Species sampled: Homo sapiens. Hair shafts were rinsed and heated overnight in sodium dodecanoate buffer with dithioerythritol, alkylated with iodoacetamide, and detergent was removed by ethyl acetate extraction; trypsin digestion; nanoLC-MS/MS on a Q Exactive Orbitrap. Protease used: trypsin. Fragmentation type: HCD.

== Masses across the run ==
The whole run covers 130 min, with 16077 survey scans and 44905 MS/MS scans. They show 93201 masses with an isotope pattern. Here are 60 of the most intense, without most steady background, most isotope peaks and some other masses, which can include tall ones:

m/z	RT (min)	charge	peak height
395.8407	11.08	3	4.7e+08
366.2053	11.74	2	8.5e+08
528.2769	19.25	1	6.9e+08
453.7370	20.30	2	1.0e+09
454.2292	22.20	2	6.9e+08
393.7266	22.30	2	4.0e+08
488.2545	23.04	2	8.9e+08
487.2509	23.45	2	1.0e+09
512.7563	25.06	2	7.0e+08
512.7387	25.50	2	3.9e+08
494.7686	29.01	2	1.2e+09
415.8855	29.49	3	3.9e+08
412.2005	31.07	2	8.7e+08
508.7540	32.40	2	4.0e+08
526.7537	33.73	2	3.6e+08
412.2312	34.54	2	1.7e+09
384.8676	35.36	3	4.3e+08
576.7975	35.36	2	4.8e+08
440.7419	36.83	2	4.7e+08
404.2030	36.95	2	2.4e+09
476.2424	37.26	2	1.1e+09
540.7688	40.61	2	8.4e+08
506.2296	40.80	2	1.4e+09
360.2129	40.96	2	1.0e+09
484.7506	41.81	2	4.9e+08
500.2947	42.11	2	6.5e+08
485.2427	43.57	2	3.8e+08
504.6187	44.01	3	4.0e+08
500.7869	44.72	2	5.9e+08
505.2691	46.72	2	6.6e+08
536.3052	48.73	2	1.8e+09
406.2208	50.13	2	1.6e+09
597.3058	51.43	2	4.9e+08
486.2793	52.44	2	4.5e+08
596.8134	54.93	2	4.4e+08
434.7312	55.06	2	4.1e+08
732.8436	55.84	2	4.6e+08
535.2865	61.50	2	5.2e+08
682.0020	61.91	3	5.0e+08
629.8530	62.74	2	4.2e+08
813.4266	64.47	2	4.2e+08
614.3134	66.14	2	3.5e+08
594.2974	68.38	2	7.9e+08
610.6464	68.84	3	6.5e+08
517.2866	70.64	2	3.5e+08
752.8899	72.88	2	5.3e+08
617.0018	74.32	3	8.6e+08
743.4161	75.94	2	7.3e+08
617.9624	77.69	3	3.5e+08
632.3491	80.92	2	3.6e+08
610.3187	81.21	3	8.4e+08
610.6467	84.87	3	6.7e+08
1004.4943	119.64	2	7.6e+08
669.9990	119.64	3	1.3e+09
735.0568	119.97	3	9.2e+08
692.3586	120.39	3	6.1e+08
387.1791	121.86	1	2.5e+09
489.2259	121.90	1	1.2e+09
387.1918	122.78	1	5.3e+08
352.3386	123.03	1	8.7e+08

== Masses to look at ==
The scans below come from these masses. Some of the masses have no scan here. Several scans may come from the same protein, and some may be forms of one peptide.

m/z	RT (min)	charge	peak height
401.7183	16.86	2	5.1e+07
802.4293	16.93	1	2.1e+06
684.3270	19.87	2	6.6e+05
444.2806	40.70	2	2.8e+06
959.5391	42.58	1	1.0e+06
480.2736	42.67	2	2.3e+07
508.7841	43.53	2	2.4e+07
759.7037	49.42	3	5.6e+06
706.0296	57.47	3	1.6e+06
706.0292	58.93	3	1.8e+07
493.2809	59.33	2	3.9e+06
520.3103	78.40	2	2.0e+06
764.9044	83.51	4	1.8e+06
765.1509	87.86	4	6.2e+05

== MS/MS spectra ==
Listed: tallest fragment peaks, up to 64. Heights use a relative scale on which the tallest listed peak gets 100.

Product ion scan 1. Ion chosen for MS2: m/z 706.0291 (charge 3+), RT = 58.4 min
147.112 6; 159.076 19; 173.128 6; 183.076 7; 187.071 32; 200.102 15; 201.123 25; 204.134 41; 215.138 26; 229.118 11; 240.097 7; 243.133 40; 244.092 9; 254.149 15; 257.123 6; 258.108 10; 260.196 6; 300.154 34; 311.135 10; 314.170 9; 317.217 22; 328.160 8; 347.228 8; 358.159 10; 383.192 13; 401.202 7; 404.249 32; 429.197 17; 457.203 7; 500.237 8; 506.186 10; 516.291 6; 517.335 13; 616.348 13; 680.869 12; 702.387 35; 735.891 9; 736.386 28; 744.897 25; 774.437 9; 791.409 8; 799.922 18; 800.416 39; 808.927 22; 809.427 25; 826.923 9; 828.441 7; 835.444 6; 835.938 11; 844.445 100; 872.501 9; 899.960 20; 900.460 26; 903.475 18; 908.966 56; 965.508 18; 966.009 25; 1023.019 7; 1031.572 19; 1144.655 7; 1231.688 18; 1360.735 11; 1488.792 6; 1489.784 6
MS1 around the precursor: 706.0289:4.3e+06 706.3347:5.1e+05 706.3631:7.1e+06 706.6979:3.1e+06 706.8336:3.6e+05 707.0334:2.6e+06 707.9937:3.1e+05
Interpreted peaks:
m/z 204.134: y1 +K[+57.0215]
m/z 317.217: y2 +L
m/z 404.249: y3 +S
m/z 517.335: y4 +L
m/z 774.437: y6 +EQ
m/z 903.475: y7 +E
m/z 1031.572: y8 +K
m/z 516.291: y8(2+)
m/z 1144.655: y9 +L
m/z 1231.688: y10 +S
m/z 616.348: y10(2+)
m/z 1360.735: y11 +E
m/z 680.869: y11(2+)
m/z 1488.792: y12 +Q
m/z 744.897: y12(2+)
m/z 808.927: y13(2+) +Q
m/z 844.445: y14(2+) +A
m/z 908.966: y15(2+) +E
m/z 965.508: y16(2+) +L
m/z 1023.019: y17(2+) +D
m/z 187.071: b2 +AD
m/z 300.154: b3 +L
m/z 429.197: b4 +E
m/z 500.237: b5 +A
m/z 735.891: y12-H2O(2+)
m/z 736.386: y12-NH3(2+)
m/z 799.922: y13-H2O(2+)
m/z 800.416: y13-NH3(2+)
m/z 835.444: y14-H2O(2+)
m/z 835.938: y14-NH3(2+)
m/z 899.960: y15-H2O(2+)
m/z 900.460: y15-NH3(2+)
m/z 159.076: a2
m/z 401.202: a4
m/z 173.128: SL-CO internal
m/z 200.102: AQ internal
m/z 201.123: SL internal
m/z 215.138: LE-CO internal
m/z 229.118: DL internal
m/z 240.097: QE-H2O internal
m/z 243.133: LE internal
m/z 257.123: QQ internal
m/z 258.108: QE internal
m/z 314.170: LEA internal
m/z 328.160: AQQ internal
m/z 358.159: DLE internal
m/z 457.203: EAQQ internal
m/z 809.427: y13(2+)+i
m/z 966.009: y16(2+)+i
m/z 1489.784: y12+i
Suggested sequence: ADLEAQQESLKEEQLSLK[+57.0215] (likely, 65%)

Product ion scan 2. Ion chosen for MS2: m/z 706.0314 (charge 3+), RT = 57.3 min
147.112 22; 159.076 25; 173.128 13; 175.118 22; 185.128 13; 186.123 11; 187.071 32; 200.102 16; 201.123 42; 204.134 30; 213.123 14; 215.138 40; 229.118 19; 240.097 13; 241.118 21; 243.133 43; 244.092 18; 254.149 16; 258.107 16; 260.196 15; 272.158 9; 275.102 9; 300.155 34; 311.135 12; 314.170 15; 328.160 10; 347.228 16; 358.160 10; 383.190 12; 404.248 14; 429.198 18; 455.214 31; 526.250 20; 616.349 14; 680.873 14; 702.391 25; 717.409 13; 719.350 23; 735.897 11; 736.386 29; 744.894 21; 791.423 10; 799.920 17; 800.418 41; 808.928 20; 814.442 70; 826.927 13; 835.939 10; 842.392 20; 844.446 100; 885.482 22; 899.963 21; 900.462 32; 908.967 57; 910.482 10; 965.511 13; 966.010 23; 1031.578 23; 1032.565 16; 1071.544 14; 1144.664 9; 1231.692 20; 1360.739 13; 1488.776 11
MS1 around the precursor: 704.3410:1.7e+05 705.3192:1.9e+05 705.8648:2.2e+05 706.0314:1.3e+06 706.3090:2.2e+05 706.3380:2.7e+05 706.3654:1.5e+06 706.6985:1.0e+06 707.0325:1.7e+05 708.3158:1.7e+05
Interpreted peaks:
m/z 147.112: y1 +K
m/z 260.196: y2 +L
m/z 347.228: y3 +S
m/z 717.409: y6 +EQL
m/z 1031.578: y8 +KE[+57.0215]
m/z 1144.664: y9 +L
m/z 1231.692: y10 +S
m/z 616.349: y10(2+)
m/z 1360.739: y11 +E
m/z 680.873: y11(2+)
m/z 1488.776: y12 +Q
m/z 744.894: y12(2+)
m/z 808.928: y13(2+) +Q
m/z 844.446: y14(2+) +A
m/z 908.967: y15(2+) +E
m/z 965.511: y16(2+) +L
m/z 187.071: b2 +AD
m/z 300.155: b3 +L
m/z 429.198: b4 +E
m/z 735.897: y12-H2O(2+)
m/z 736.386: y12-NH3(2+)
m/z 799.920: y13-H2O(2+)
m/z 800.418: y13-NH3(2+)
m/z 835.939: y14-NH3(2+)
m/z 899.963: y15-H2O(2+)
m/z 900.462: y15-NH3(2+)
m/z 159.076: a2
m/z 272.158: a3
m/z 173.128: SL-CO internal
m/z 200.102: AQ internal
m/z 201.123: SL internal
m/z 215.138: LE-CO internal
m/z 229.118: DL internal
m/z 240.097: QE-H2O internal
m/z 243.133: LE internal
m/z 258.107: QE internal
m/z 314.170: LEA internal
m/z 328.160: AQQ internal
m/z 358.160: DLE internal
m/z 966.010: y16(2+)+i
Suggested sequence: ADLEAQQESLKE[+57.0215]EQLSLK (toss-up, 50%); alternatively ADLEAQQESLK[+57.0215]EEQLSLK (long shot, 20%)
The fragments leave the site open.

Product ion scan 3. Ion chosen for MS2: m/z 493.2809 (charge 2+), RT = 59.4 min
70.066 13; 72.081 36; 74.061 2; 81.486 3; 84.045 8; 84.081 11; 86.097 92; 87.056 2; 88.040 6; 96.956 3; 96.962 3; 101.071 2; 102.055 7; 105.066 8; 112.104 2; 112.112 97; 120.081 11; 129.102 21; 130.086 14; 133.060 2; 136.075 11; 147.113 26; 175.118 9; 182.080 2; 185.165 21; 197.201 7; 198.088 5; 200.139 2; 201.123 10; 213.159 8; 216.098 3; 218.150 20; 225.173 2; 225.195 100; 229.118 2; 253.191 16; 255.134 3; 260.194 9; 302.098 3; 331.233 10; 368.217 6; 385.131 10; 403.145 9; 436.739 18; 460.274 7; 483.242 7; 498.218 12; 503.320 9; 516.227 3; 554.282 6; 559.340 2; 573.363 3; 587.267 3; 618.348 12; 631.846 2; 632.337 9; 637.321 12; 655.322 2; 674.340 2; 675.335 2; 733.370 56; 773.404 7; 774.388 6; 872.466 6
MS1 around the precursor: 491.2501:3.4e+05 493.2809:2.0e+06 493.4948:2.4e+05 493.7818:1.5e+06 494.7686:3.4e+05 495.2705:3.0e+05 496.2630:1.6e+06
Interpreted peaks: none made
Suggested sequence: none found

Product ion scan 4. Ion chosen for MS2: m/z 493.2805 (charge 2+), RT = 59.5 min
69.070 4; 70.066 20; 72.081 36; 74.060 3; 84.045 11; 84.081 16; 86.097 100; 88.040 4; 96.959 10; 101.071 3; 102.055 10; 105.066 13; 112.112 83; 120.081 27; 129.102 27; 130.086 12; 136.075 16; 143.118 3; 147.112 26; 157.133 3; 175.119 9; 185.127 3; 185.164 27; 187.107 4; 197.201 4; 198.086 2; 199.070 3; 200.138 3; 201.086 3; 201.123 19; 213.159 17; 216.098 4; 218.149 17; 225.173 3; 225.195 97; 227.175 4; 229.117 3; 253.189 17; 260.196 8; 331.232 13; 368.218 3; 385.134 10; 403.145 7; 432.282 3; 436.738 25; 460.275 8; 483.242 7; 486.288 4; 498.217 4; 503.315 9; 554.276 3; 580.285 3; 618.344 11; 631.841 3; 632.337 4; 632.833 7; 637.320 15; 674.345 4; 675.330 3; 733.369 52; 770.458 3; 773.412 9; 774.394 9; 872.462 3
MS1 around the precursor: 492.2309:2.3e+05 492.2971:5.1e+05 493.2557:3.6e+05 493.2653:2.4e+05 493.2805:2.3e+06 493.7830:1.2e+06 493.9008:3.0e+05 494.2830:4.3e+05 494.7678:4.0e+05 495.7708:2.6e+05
Interpreted peaks: none made
Suggested sequence: no peptide assigned

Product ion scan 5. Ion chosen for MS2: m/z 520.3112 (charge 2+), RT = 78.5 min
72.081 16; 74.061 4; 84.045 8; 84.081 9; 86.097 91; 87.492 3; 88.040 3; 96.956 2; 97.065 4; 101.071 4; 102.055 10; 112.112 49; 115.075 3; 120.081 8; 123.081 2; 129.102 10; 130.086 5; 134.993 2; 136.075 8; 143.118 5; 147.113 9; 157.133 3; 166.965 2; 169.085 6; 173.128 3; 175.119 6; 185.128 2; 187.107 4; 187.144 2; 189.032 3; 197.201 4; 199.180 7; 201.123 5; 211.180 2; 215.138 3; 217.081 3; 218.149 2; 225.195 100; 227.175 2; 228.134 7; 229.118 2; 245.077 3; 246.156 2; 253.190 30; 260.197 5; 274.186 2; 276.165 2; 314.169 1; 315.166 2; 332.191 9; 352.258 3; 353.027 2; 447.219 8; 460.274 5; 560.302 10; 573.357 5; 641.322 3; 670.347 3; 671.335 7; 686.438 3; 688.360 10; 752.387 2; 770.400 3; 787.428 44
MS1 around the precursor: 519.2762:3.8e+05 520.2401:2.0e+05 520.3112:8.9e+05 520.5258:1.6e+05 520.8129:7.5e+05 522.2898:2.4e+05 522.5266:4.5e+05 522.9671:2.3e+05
Interpreted peaks:
m/z 147.113: y1 +K
m/z 218.149: y2 +A
m/z 332.191: y3 +N
m/z 447.219: y4 +D
m/z 560.302: y5 +I
m/z 688.360: y6 +Q
m/z 787.428: y7 +V
m/z 253.190: b2 +[+26.0157]-LI
m/z 352.258: b3 +V
m/z 129.102: y1-H2O
m/z 130.086: y1-NH3
m/z 201.123: y2-NH3
m/z 315.166: y3-NH3
m/z 670.347: y6-H2O
m/z 671.335: y6-NH3
m/z 770.400: y7-NH3
m/z 112.112: a1
m/z 225.195: a2
m/z 228.134: VQ internal
m/z 229.118: ID internal
m/z 72.081: imm(V)
m/z 84.045: imm(Q-NH3)
m/z 84.081: imm(K-NH3)
m/z 86.097: imm(L/I)
m/z 88.040: imm(D)
m/z 101.071: imm(Q)
Suggested sequence: [+26.0157]-LIVQIDNAK (very likely, 85%)

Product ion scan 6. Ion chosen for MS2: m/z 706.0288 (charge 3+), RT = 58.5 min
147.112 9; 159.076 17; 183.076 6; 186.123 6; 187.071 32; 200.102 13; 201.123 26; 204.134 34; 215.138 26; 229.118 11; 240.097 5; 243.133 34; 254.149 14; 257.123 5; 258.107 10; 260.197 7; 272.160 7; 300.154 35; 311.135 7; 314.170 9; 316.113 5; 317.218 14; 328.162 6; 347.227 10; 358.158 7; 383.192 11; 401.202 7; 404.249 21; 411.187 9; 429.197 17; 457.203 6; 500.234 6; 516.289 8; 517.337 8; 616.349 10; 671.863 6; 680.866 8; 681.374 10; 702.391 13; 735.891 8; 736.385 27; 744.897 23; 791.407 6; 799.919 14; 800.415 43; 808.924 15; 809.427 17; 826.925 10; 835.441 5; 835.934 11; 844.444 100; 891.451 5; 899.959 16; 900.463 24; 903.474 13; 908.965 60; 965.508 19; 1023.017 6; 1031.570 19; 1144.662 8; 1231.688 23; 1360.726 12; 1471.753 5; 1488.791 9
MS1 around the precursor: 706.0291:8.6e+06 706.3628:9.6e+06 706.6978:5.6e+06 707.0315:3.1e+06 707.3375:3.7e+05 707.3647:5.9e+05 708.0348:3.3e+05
Interpreted peaks:
m/z 204.134: y1 +K[+57.0215]
m/z 317.218: y2 +L
m/z 404.249: y3 +S
m/z 517.337: y4 +L
m/z 903.474: y7 +EEQ
m/z 1031.570: y8 +K
m/z 516.289: y8(2+)
m/z 1144.662: y9 +L
m/z 1231.688: y10 +S
m/z 616.349: y10(2+)
m/z 1360.726: y11 +E
m/z 680.866: y11(2+)
m/z 1488.791: y12 +Q
m/z 744.897: y12(2+)
m/z 808.924: y13(2+) +Q
m/z 844.444: y14(2+) +A
m/z 908.965: y15(2+) +E
m/z 965.508: y16(2+) +L
m/z 1023.017: y17(2+) +D
m/z 187.071: b2 +AD
m/z 300.154: b3 +L
m/z 429.197: b4 +E
m/z 500.234: b5 +A
m/z 186.123: y1-H2O
m/z 671.863: y11-H2O(2+)
m/z 1471.753: y12-NH3
m/z 735.891: y12-H2O(2+)
m/z 736.385: y12-NH3(2+)
m/z 799.919: y13-H2O(2+)
m/z 800.415: y13-NH3(2+)
m/z 835.441: y14-H2O(2+)
m/z 835.934: y14-NH3(2+)
m/z 899.959: y15-H2O(2+)
m/z 411.187: b4-H2O
m/z 159.076: a2
m/z 272.160: a3
m/z 401.202: a4
m/z 200.102: AQ internal
m/z 201.123: SL internal
m/z 215.138: LE-CO internal
m/z 229.118: DL internal
m/z 240.097: QE-H2O internal
m/z 243.133: LE internal
m/z 257.123: QQ internal
m/z 258.107: QE internal
m/z 314.170: LEA internal
m/z 328.162: AQQ internal
m/z 358.158: DLE internal
m/z 457.203: EAQQ internal
m/z 681.374: y11(2+)+i
m/z 809.427: y13(2+)+i
m/z 900.463: y15-H2O(2+)+i
Suggested sequence: ADLEAQQESLKEEQLSLK[+57.0215] (likely, 70%)

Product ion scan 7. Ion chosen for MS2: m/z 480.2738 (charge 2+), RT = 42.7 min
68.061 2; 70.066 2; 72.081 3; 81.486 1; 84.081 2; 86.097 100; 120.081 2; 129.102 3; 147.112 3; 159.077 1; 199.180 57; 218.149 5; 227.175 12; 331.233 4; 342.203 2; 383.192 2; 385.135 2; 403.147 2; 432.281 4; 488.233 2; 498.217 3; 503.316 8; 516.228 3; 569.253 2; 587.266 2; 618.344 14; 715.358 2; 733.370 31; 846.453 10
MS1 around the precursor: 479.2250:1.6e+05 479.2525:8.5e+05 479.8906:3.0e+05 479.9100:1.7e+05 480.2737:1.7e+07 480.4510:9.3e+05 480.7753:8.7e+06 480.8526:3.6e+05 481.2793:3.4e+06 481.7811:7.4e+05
Interpreted peaks:
m/z 147.112: y1 +K
m/z 218.149: y2 +A
m/z 331.233: y3 +L
m/z 432.281: y4 +T
m/z 503.316: y5 +A
m/z 618.344: y6 +D
m/z 733.370: y7 +D
m/z 846.453: y8 +L
m/z 227.175: b2 +LL
m/z 342.203: b3 +D
m/z 129.102: y1-H2O
m/z 715.358: y7-H2O
m/z 199.180: a2
m/z 403.147: DDAT internal
m/z 84.081: imm(K-NH3)
m/z 86.097: imm(L/I)
Suggested sequence: LLDDATLAK (near certain, 99%)

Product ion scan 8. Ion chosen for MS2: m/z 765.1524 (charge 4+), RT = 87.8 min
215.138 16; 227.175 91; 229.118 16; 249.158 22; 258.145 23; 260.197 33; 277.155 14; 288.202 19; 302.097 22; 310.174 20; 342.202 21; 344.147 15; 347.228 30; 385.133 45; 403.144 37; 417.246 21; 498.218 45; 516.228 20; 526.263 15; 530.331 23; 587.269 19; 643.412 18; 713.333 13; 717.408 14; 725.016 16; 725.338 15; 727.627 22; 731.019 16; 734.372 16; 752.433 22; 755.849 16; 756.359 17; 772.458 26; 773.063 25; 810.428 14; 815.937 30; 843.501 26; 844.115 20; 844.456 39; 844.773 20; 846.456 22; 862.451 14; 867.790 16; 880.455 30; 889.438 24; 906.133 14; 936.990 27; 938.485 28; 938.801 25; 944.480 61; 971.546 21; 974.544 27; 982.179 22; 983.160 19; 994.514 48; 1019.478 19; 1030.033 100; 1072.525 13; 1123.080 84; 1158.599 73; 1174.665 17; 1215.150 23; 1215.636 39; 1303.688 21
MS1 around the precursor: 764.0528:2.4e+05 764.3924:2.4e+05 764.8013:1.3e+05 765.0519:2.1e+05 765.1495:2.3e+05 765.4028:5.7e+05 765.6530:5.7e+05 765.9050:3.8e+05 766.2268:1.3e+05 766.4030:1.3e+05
Interpreted peaks:
m/z 260.197: y2 +LK
m/z 347.228: y3 +S
m/z 717.408: y6 +EQL
m/z 846.456: y7 +E
m/z 974.544: y8 +K
m/z 1174.665: y10 +SL
m/z 815.937: y14(2+)
m/z 880.455: y15(2+) +E
m/z 936.990: y16(2+) +L
m/z 994.514: y17(2+) +D
m/z 1030.033: y18(2+) +A
m/z 1123.080: y19(2+) +K[+58.0055]
m/z 1158.599: y20(2+) +A
m/z 1215.150: y21(2+) +L
m/z 810.428: y21(3+)
m/z 844.115: y22(3+) +T
m/z 867.790: y23(3+) +A
m/z 906.133: y24(3+) +D
m/z 944.480: y25(3+) +D
m/z 982.179: y26(3+) +L
m/z 227.175: b2 +LL
m/z 342.202: b3 +D
m/z 215.138: TL internal
m/z 229.118: LD internal
m/z 258.145: AK[+58.0055] internal
m/z 302.097: DDA internal
m/z 344.147: LDD internal
m/z 403.144: DDAT internal
m/z 844.456: y22(3+)+i
Suggested sequence: LLDDATLAK[+58.0055]ADLEAQQESLKEEQLSLK (likely, 75%)

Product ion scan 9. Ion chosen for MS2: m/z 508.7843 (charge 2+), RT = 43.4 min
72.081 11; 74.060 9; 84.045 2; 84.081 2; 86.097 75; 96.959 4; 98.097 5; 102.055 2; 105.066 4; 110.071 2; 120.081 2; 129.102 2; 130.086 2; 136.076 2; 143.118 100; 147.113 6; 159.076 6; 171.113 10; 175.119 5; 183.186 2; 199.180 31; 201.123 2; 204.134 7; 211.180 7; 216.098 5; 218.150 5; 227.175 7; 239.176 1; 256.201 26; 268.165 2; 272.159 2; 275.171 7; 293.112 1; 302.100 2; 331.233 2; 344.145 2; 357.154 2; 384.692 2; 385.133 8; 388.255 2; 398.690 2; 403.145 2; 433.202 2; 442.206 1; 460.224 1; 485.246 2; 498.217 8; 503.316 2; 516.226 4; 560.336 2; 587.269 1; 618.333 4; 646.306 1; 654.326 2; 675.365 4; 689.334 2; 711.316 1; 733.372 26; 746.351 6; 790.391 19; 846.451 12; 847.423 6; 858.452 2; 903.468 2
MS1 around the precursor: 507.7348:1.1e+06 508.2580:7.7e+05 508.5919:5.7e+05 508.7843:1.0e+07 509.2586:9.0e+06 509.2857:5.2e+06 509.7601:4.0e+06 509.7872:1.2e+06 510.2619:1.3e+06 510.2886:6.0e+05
Interpreted peaks:
m/z 147.113: y1 +K
m/z 218.150: y2 +A
m/z 331.233: y3 +L
m/z 503.316: y5 +AT
m/z 733.372: y7 +DD
m/z 846.451: y8 +L
m/z 171.113: b1 +[+57.0215]-L
m/z 129.102: y1-H2O
m/z 130.086: y1-NH3
m/z 201.123: y2-NH3
m/z 143.118: a1
m/z 256.201: a2
m/z 302.100: DDA internal
m/z 344.145: LDD internal
m/z 403.145: DDAT internal
m/z 74.060: imm(T)
m/z 84.081: imm(K-NH3)
m/z 86.097: imm(L/I)
Suggested sequence: [+57.0215]-LLDDATLAK (toss-up, 45%); alternatively LLDD[+57.0215]ATLAK (long shot, 25%); alternatively LLD[+57.0215]DATLAK (long shot, 5%)
The fragments leave the site open.

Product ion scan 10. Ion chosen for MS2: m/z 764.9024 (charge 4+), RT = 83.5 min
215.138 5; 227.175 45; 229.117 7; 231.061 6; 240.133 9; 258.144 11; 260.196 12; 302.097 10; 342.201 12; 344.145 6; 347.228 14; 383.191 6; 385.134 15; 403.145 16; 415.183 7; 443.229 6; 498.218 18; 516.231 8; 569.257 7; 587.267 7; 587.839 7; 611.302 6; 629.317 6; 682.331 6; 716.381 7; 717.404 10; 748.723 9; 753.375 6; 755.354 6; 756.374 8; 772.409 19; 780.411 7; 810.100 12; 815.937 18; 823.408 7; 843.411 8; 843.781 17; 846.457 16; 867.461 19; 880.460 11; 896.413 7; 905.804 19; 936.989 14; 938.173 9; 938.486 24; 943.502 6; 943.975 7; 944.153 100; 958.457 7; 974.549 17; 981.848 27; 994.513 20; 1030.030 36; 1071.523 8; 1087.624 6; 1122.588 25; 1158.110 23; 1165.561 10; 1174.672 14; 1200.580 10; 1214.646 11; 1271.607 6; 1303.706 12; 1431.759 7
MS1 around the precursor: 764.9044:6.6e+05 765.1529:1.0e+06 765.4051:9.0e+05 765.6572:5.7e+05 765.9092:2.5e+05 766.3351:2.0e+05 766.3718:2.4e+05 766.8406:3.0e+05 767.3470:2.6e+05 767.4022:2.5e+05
Interpreted peaks:
m/z 260.196: y2 +LK
m/z 347.228: y3 +S
m/z 717.404: y6 +EQL
m/z 846.457: y7 +E
m/z 974.549: y8 +K
m/z 1087.624: y9 +L
m/z 1174.672: y10 +S
m/z 587.839: y10(2+)
m/z 1303.706: y11 +E
m/z 1431.759: y12 +Q
m/z 716.381: y12(2+)
m/z 780.411: y13(2+) +Q
m/z 815.937: y14(2+) +A
m/z 880.460: y15(2+) +E
m/z 936.989: y16(2+) +L
m/z 994.513: y17(2+) +D
m/z 1030.030: y18(2+) +A
m/z 1122.588: y19(2+) +K[+57.0215]
m/z 748.723: y19(3+)
m/z 1158.110: y20(2+) +A
m/z 772.409: y20(3+)
m/z 1214.646: y21(2+) +L
m/z 810.100: y21(3+)
m/z 843.781: y22(3+) +T
m/z 867.461: y23(3+) +A
m/z 905.804: y24(3+) +D
m/z 944.153: y25(3+) +D
m/z 981.848: y26(3+) +L
m/z 227.175: b2 +LL
m/z 342.201: b3 +D
m/z 629.317: b6 +DAT
m/z 611.302: b6-H2O
m/z 215.138: TL internal
m/z 229.117: LD internal
m/z 231.061: DD internal
m/z 240.133: KE-H2O internal
m/z 258.144: KE internal
m/z 302.097: DDA internal
m/z 344.145: LDD internal
m/z 403.145: DDAT internal
m/z 415.183: LDDA internal
Suggested sequence: LLDDATLAK[+57.0215]ADLEAQQESLKEEQLSLK (very likely, 90%)

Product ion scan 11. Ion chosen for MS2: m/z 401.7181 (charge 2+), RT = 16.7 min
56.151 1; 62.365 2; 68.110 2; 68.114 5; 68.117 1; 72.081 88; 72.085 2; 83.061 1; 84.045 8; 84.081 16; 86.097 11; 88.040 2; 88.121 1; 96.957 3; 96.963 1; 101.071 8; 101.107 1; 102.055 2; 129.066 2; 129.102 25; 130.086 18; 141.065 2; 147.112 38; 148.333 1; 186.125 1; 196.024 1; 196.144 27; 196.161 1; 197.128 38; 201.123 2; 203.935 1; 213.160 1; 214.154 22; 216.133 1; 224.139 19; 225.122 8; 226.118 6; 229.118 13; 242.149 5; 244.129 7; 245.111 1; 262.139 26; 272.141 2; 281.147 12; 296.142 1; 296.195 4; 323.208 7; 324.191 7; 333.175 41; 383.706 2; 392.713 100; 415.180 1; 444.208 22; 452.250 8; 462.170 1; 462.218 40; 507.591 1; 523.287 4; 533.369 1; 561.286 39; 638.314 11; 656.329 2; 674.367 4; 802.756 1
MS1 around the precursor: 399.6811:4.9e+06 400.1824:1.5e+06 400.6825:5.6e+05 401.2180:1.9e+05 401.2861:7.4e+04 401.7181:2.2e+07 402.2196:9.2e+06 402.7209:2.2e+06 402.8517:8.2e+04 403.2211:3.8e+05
Interpreted peaks:
m/z 147.112: y1 +K
m/z 262.139: y2 +D
m/z 333.175: y3 +A
m/z 462.218: y4 +E
m/z 561.286: y5 +V
m/z 281.147: y5(2+)
m/z 674.367: y6 +L
m/z 242.149: b2 +QL
m/z 656.329: b6
m/z 129.102: y1-H2O
m/z 130.086: y1-NH3
m/z 244.129: y2-H2O
m/z 245.111: y2-NH3
m/z 444.208: y4-H2O
m/z 272.141: y5-H2O(2+)
m/z 224.139: b2-H2O
m/z 225.122: b2-NH3
m/z 323.208: b3-H2O
m/z 324.191: b3-NH3
m/z 452.250: b4-H2O
m/z 523.287: b5-H2O
m/z 638.314: b6-H2O
m/z 101.071: a1
m/z 214.154: a2
m/z 392.713: prec-H2O(2+)
m/z 201.123: VE-CO internal
m/z 213.160: LV internal
m/z 229.118: VE internal
m/z 415.180: VEAD internal
m/z 72.081: imm(V)
m/z 84.045: imm(E-H2O)
m/z 84.081: imm(K-NH3)
m/z 86.097: imm(L/I)
m/z 88.040: imm(D)
m/z 101.107: imm(K)
m/z 102.055: imm(E)
Suggested sequence: QLVEADK (near certain, 99%)

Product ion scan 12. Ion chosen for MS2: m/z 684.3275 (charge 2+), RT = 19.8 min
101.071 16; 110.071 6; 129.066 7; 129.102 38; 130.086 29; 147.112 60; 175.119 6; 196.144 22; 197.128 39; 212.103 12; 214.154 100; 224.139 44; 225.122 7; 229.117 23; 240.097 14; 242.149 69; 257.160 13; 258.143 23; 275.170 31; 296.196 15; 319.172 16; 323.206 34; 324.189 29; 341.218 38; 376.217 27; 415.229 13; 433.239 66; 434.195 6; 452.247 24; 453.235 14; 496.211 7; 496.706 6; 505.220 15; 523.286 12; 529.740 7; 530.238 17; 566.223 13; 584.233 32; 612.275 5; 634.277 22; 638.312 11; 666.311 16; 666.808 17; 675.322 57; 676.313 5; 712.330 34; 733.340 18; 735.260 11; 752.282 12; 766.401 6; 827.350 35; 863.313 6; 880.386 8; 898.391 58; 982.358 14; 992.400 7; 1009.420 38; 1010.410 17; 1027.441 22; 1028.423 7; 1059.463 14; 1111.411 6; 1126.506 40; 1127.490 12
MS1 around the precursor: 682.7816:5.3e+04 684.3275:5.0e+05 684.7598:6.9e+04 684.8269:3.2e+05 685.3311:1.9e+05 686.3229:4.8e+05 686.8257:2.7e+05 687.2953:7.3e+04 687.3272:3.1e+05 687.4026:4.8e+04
Compared with scan 11, the neutral mass is about 565.22 Da heavier. Shared peaks include scan 11's b2 and y1. Moved by the same mass: that scan's y2 to 827.350 (y7 here), y3 to 898.391 (y8 here), y4 to 1027.441 (y9 here), y5 to 1126.506 (y10 here).
Interpreted peaks:
m/z 147.112: y1 +K
m/z 275.170: y2 +Q
m/z 376.217: y3 +T
m/z 433.239: y4 +G
m/z 584.233: y5 +C[+47.9847]
m/z 712.330: y6 +K
m/z 827.350: y7 +D
m/z 898.391: y8 +A
m/z 1027.441: y9 +E
m/z 1126.506: y10 +V
m/z 242.149: b2 +QL
m/z 341.218: b3 +V
m/z 129.102: y1-H2O
m/z 130.086: y1-NH3
m/z 257.160: y2-H2O
m/z 258.143: y2-NH3
m/z 415.229: y4-H2O
m/z 566.223: y5-H2O
m/z 880.386: y8-H2O
m/z 1009.420: y9-H2O
m/z 1010.410: y9-NH3
m/z 505.220: y9-H2O(2+)
m/z 224.139: b2-H2O
m/z 225.122: b2-NH3
m/z 323.206: b3-H2O
m/z 324.189: b3-NH3
m/z 452.247: b4-H2O
m/z 453.235: b4-NH3
m/z 523.286: b5-H2O
m/z 638.312: b6-H2O
m/z 766.401: b7-H2O
m/z 101.071: a1
m/z 214.154: a2
m/z 675.322: prec-H2O(2+)
m/z 229.117: VE internal
Suggested sequence: QLVEADKC[+47.9847]GTQK (very likely, 90%)

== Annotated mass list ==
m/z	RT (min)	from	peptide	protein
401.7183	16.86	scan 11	QLVEADK	KRT38 (or a close relative)
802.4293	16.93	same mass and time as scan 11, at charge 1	QLVEADK	KRT38 (or a close relative)
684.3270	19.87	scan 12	QLVEADKC[+47.9847]GTQK	KRT38 (or a close relative)
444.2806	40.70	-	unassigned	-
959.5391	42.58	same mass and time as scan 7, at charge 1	LLDDATLAK	KRT38 (or a close relative)
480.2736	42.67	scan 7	LLDDATLAK	KRT38 (or a close relative)
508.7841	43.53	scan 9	[+57.0215]-LLDDATLAK (only a guess)	KRT38 (or a close relative), if the peptide is right
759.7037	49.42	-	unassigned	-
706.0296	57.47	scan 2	ADLEAQQESLKE[+57.0215]EQLSLK (only a guess)	KRT38 (or a close relative), if the peptide is right
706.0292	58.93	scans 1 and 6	ADLEAQQESLKEEQLSLK[+57.0215] (uncertain)	KRT38 (or a close relative), if the peptide is right
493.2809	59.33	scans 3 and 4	unassigned	-
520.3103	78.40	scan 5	[+26.0157]-LIVQIDNAK	KRT38 (or a close relative)
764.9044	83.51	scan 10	LLDDATLAK[+57.0215]ADLEAQQESLKEEQLSLK	KRT38 (or a close relative)
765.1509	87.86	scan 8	LLDDATLAK[+58.0055]ADLEAQQESLKEEQLSLK (uncertain)	KRT38 (or a close relative), if the peptide is right

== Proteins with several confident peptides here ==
- Scans 5, 7, 10, 11 and 12: 5 peptides of Keratin, type I cuticular Ha8 (KRT38, O76015). These scans cover residues 175-183 and 201-239 of its 456 residues. Each could also come from a close relative. Scans 1, 2, 6, 8 and 9 may belong here too.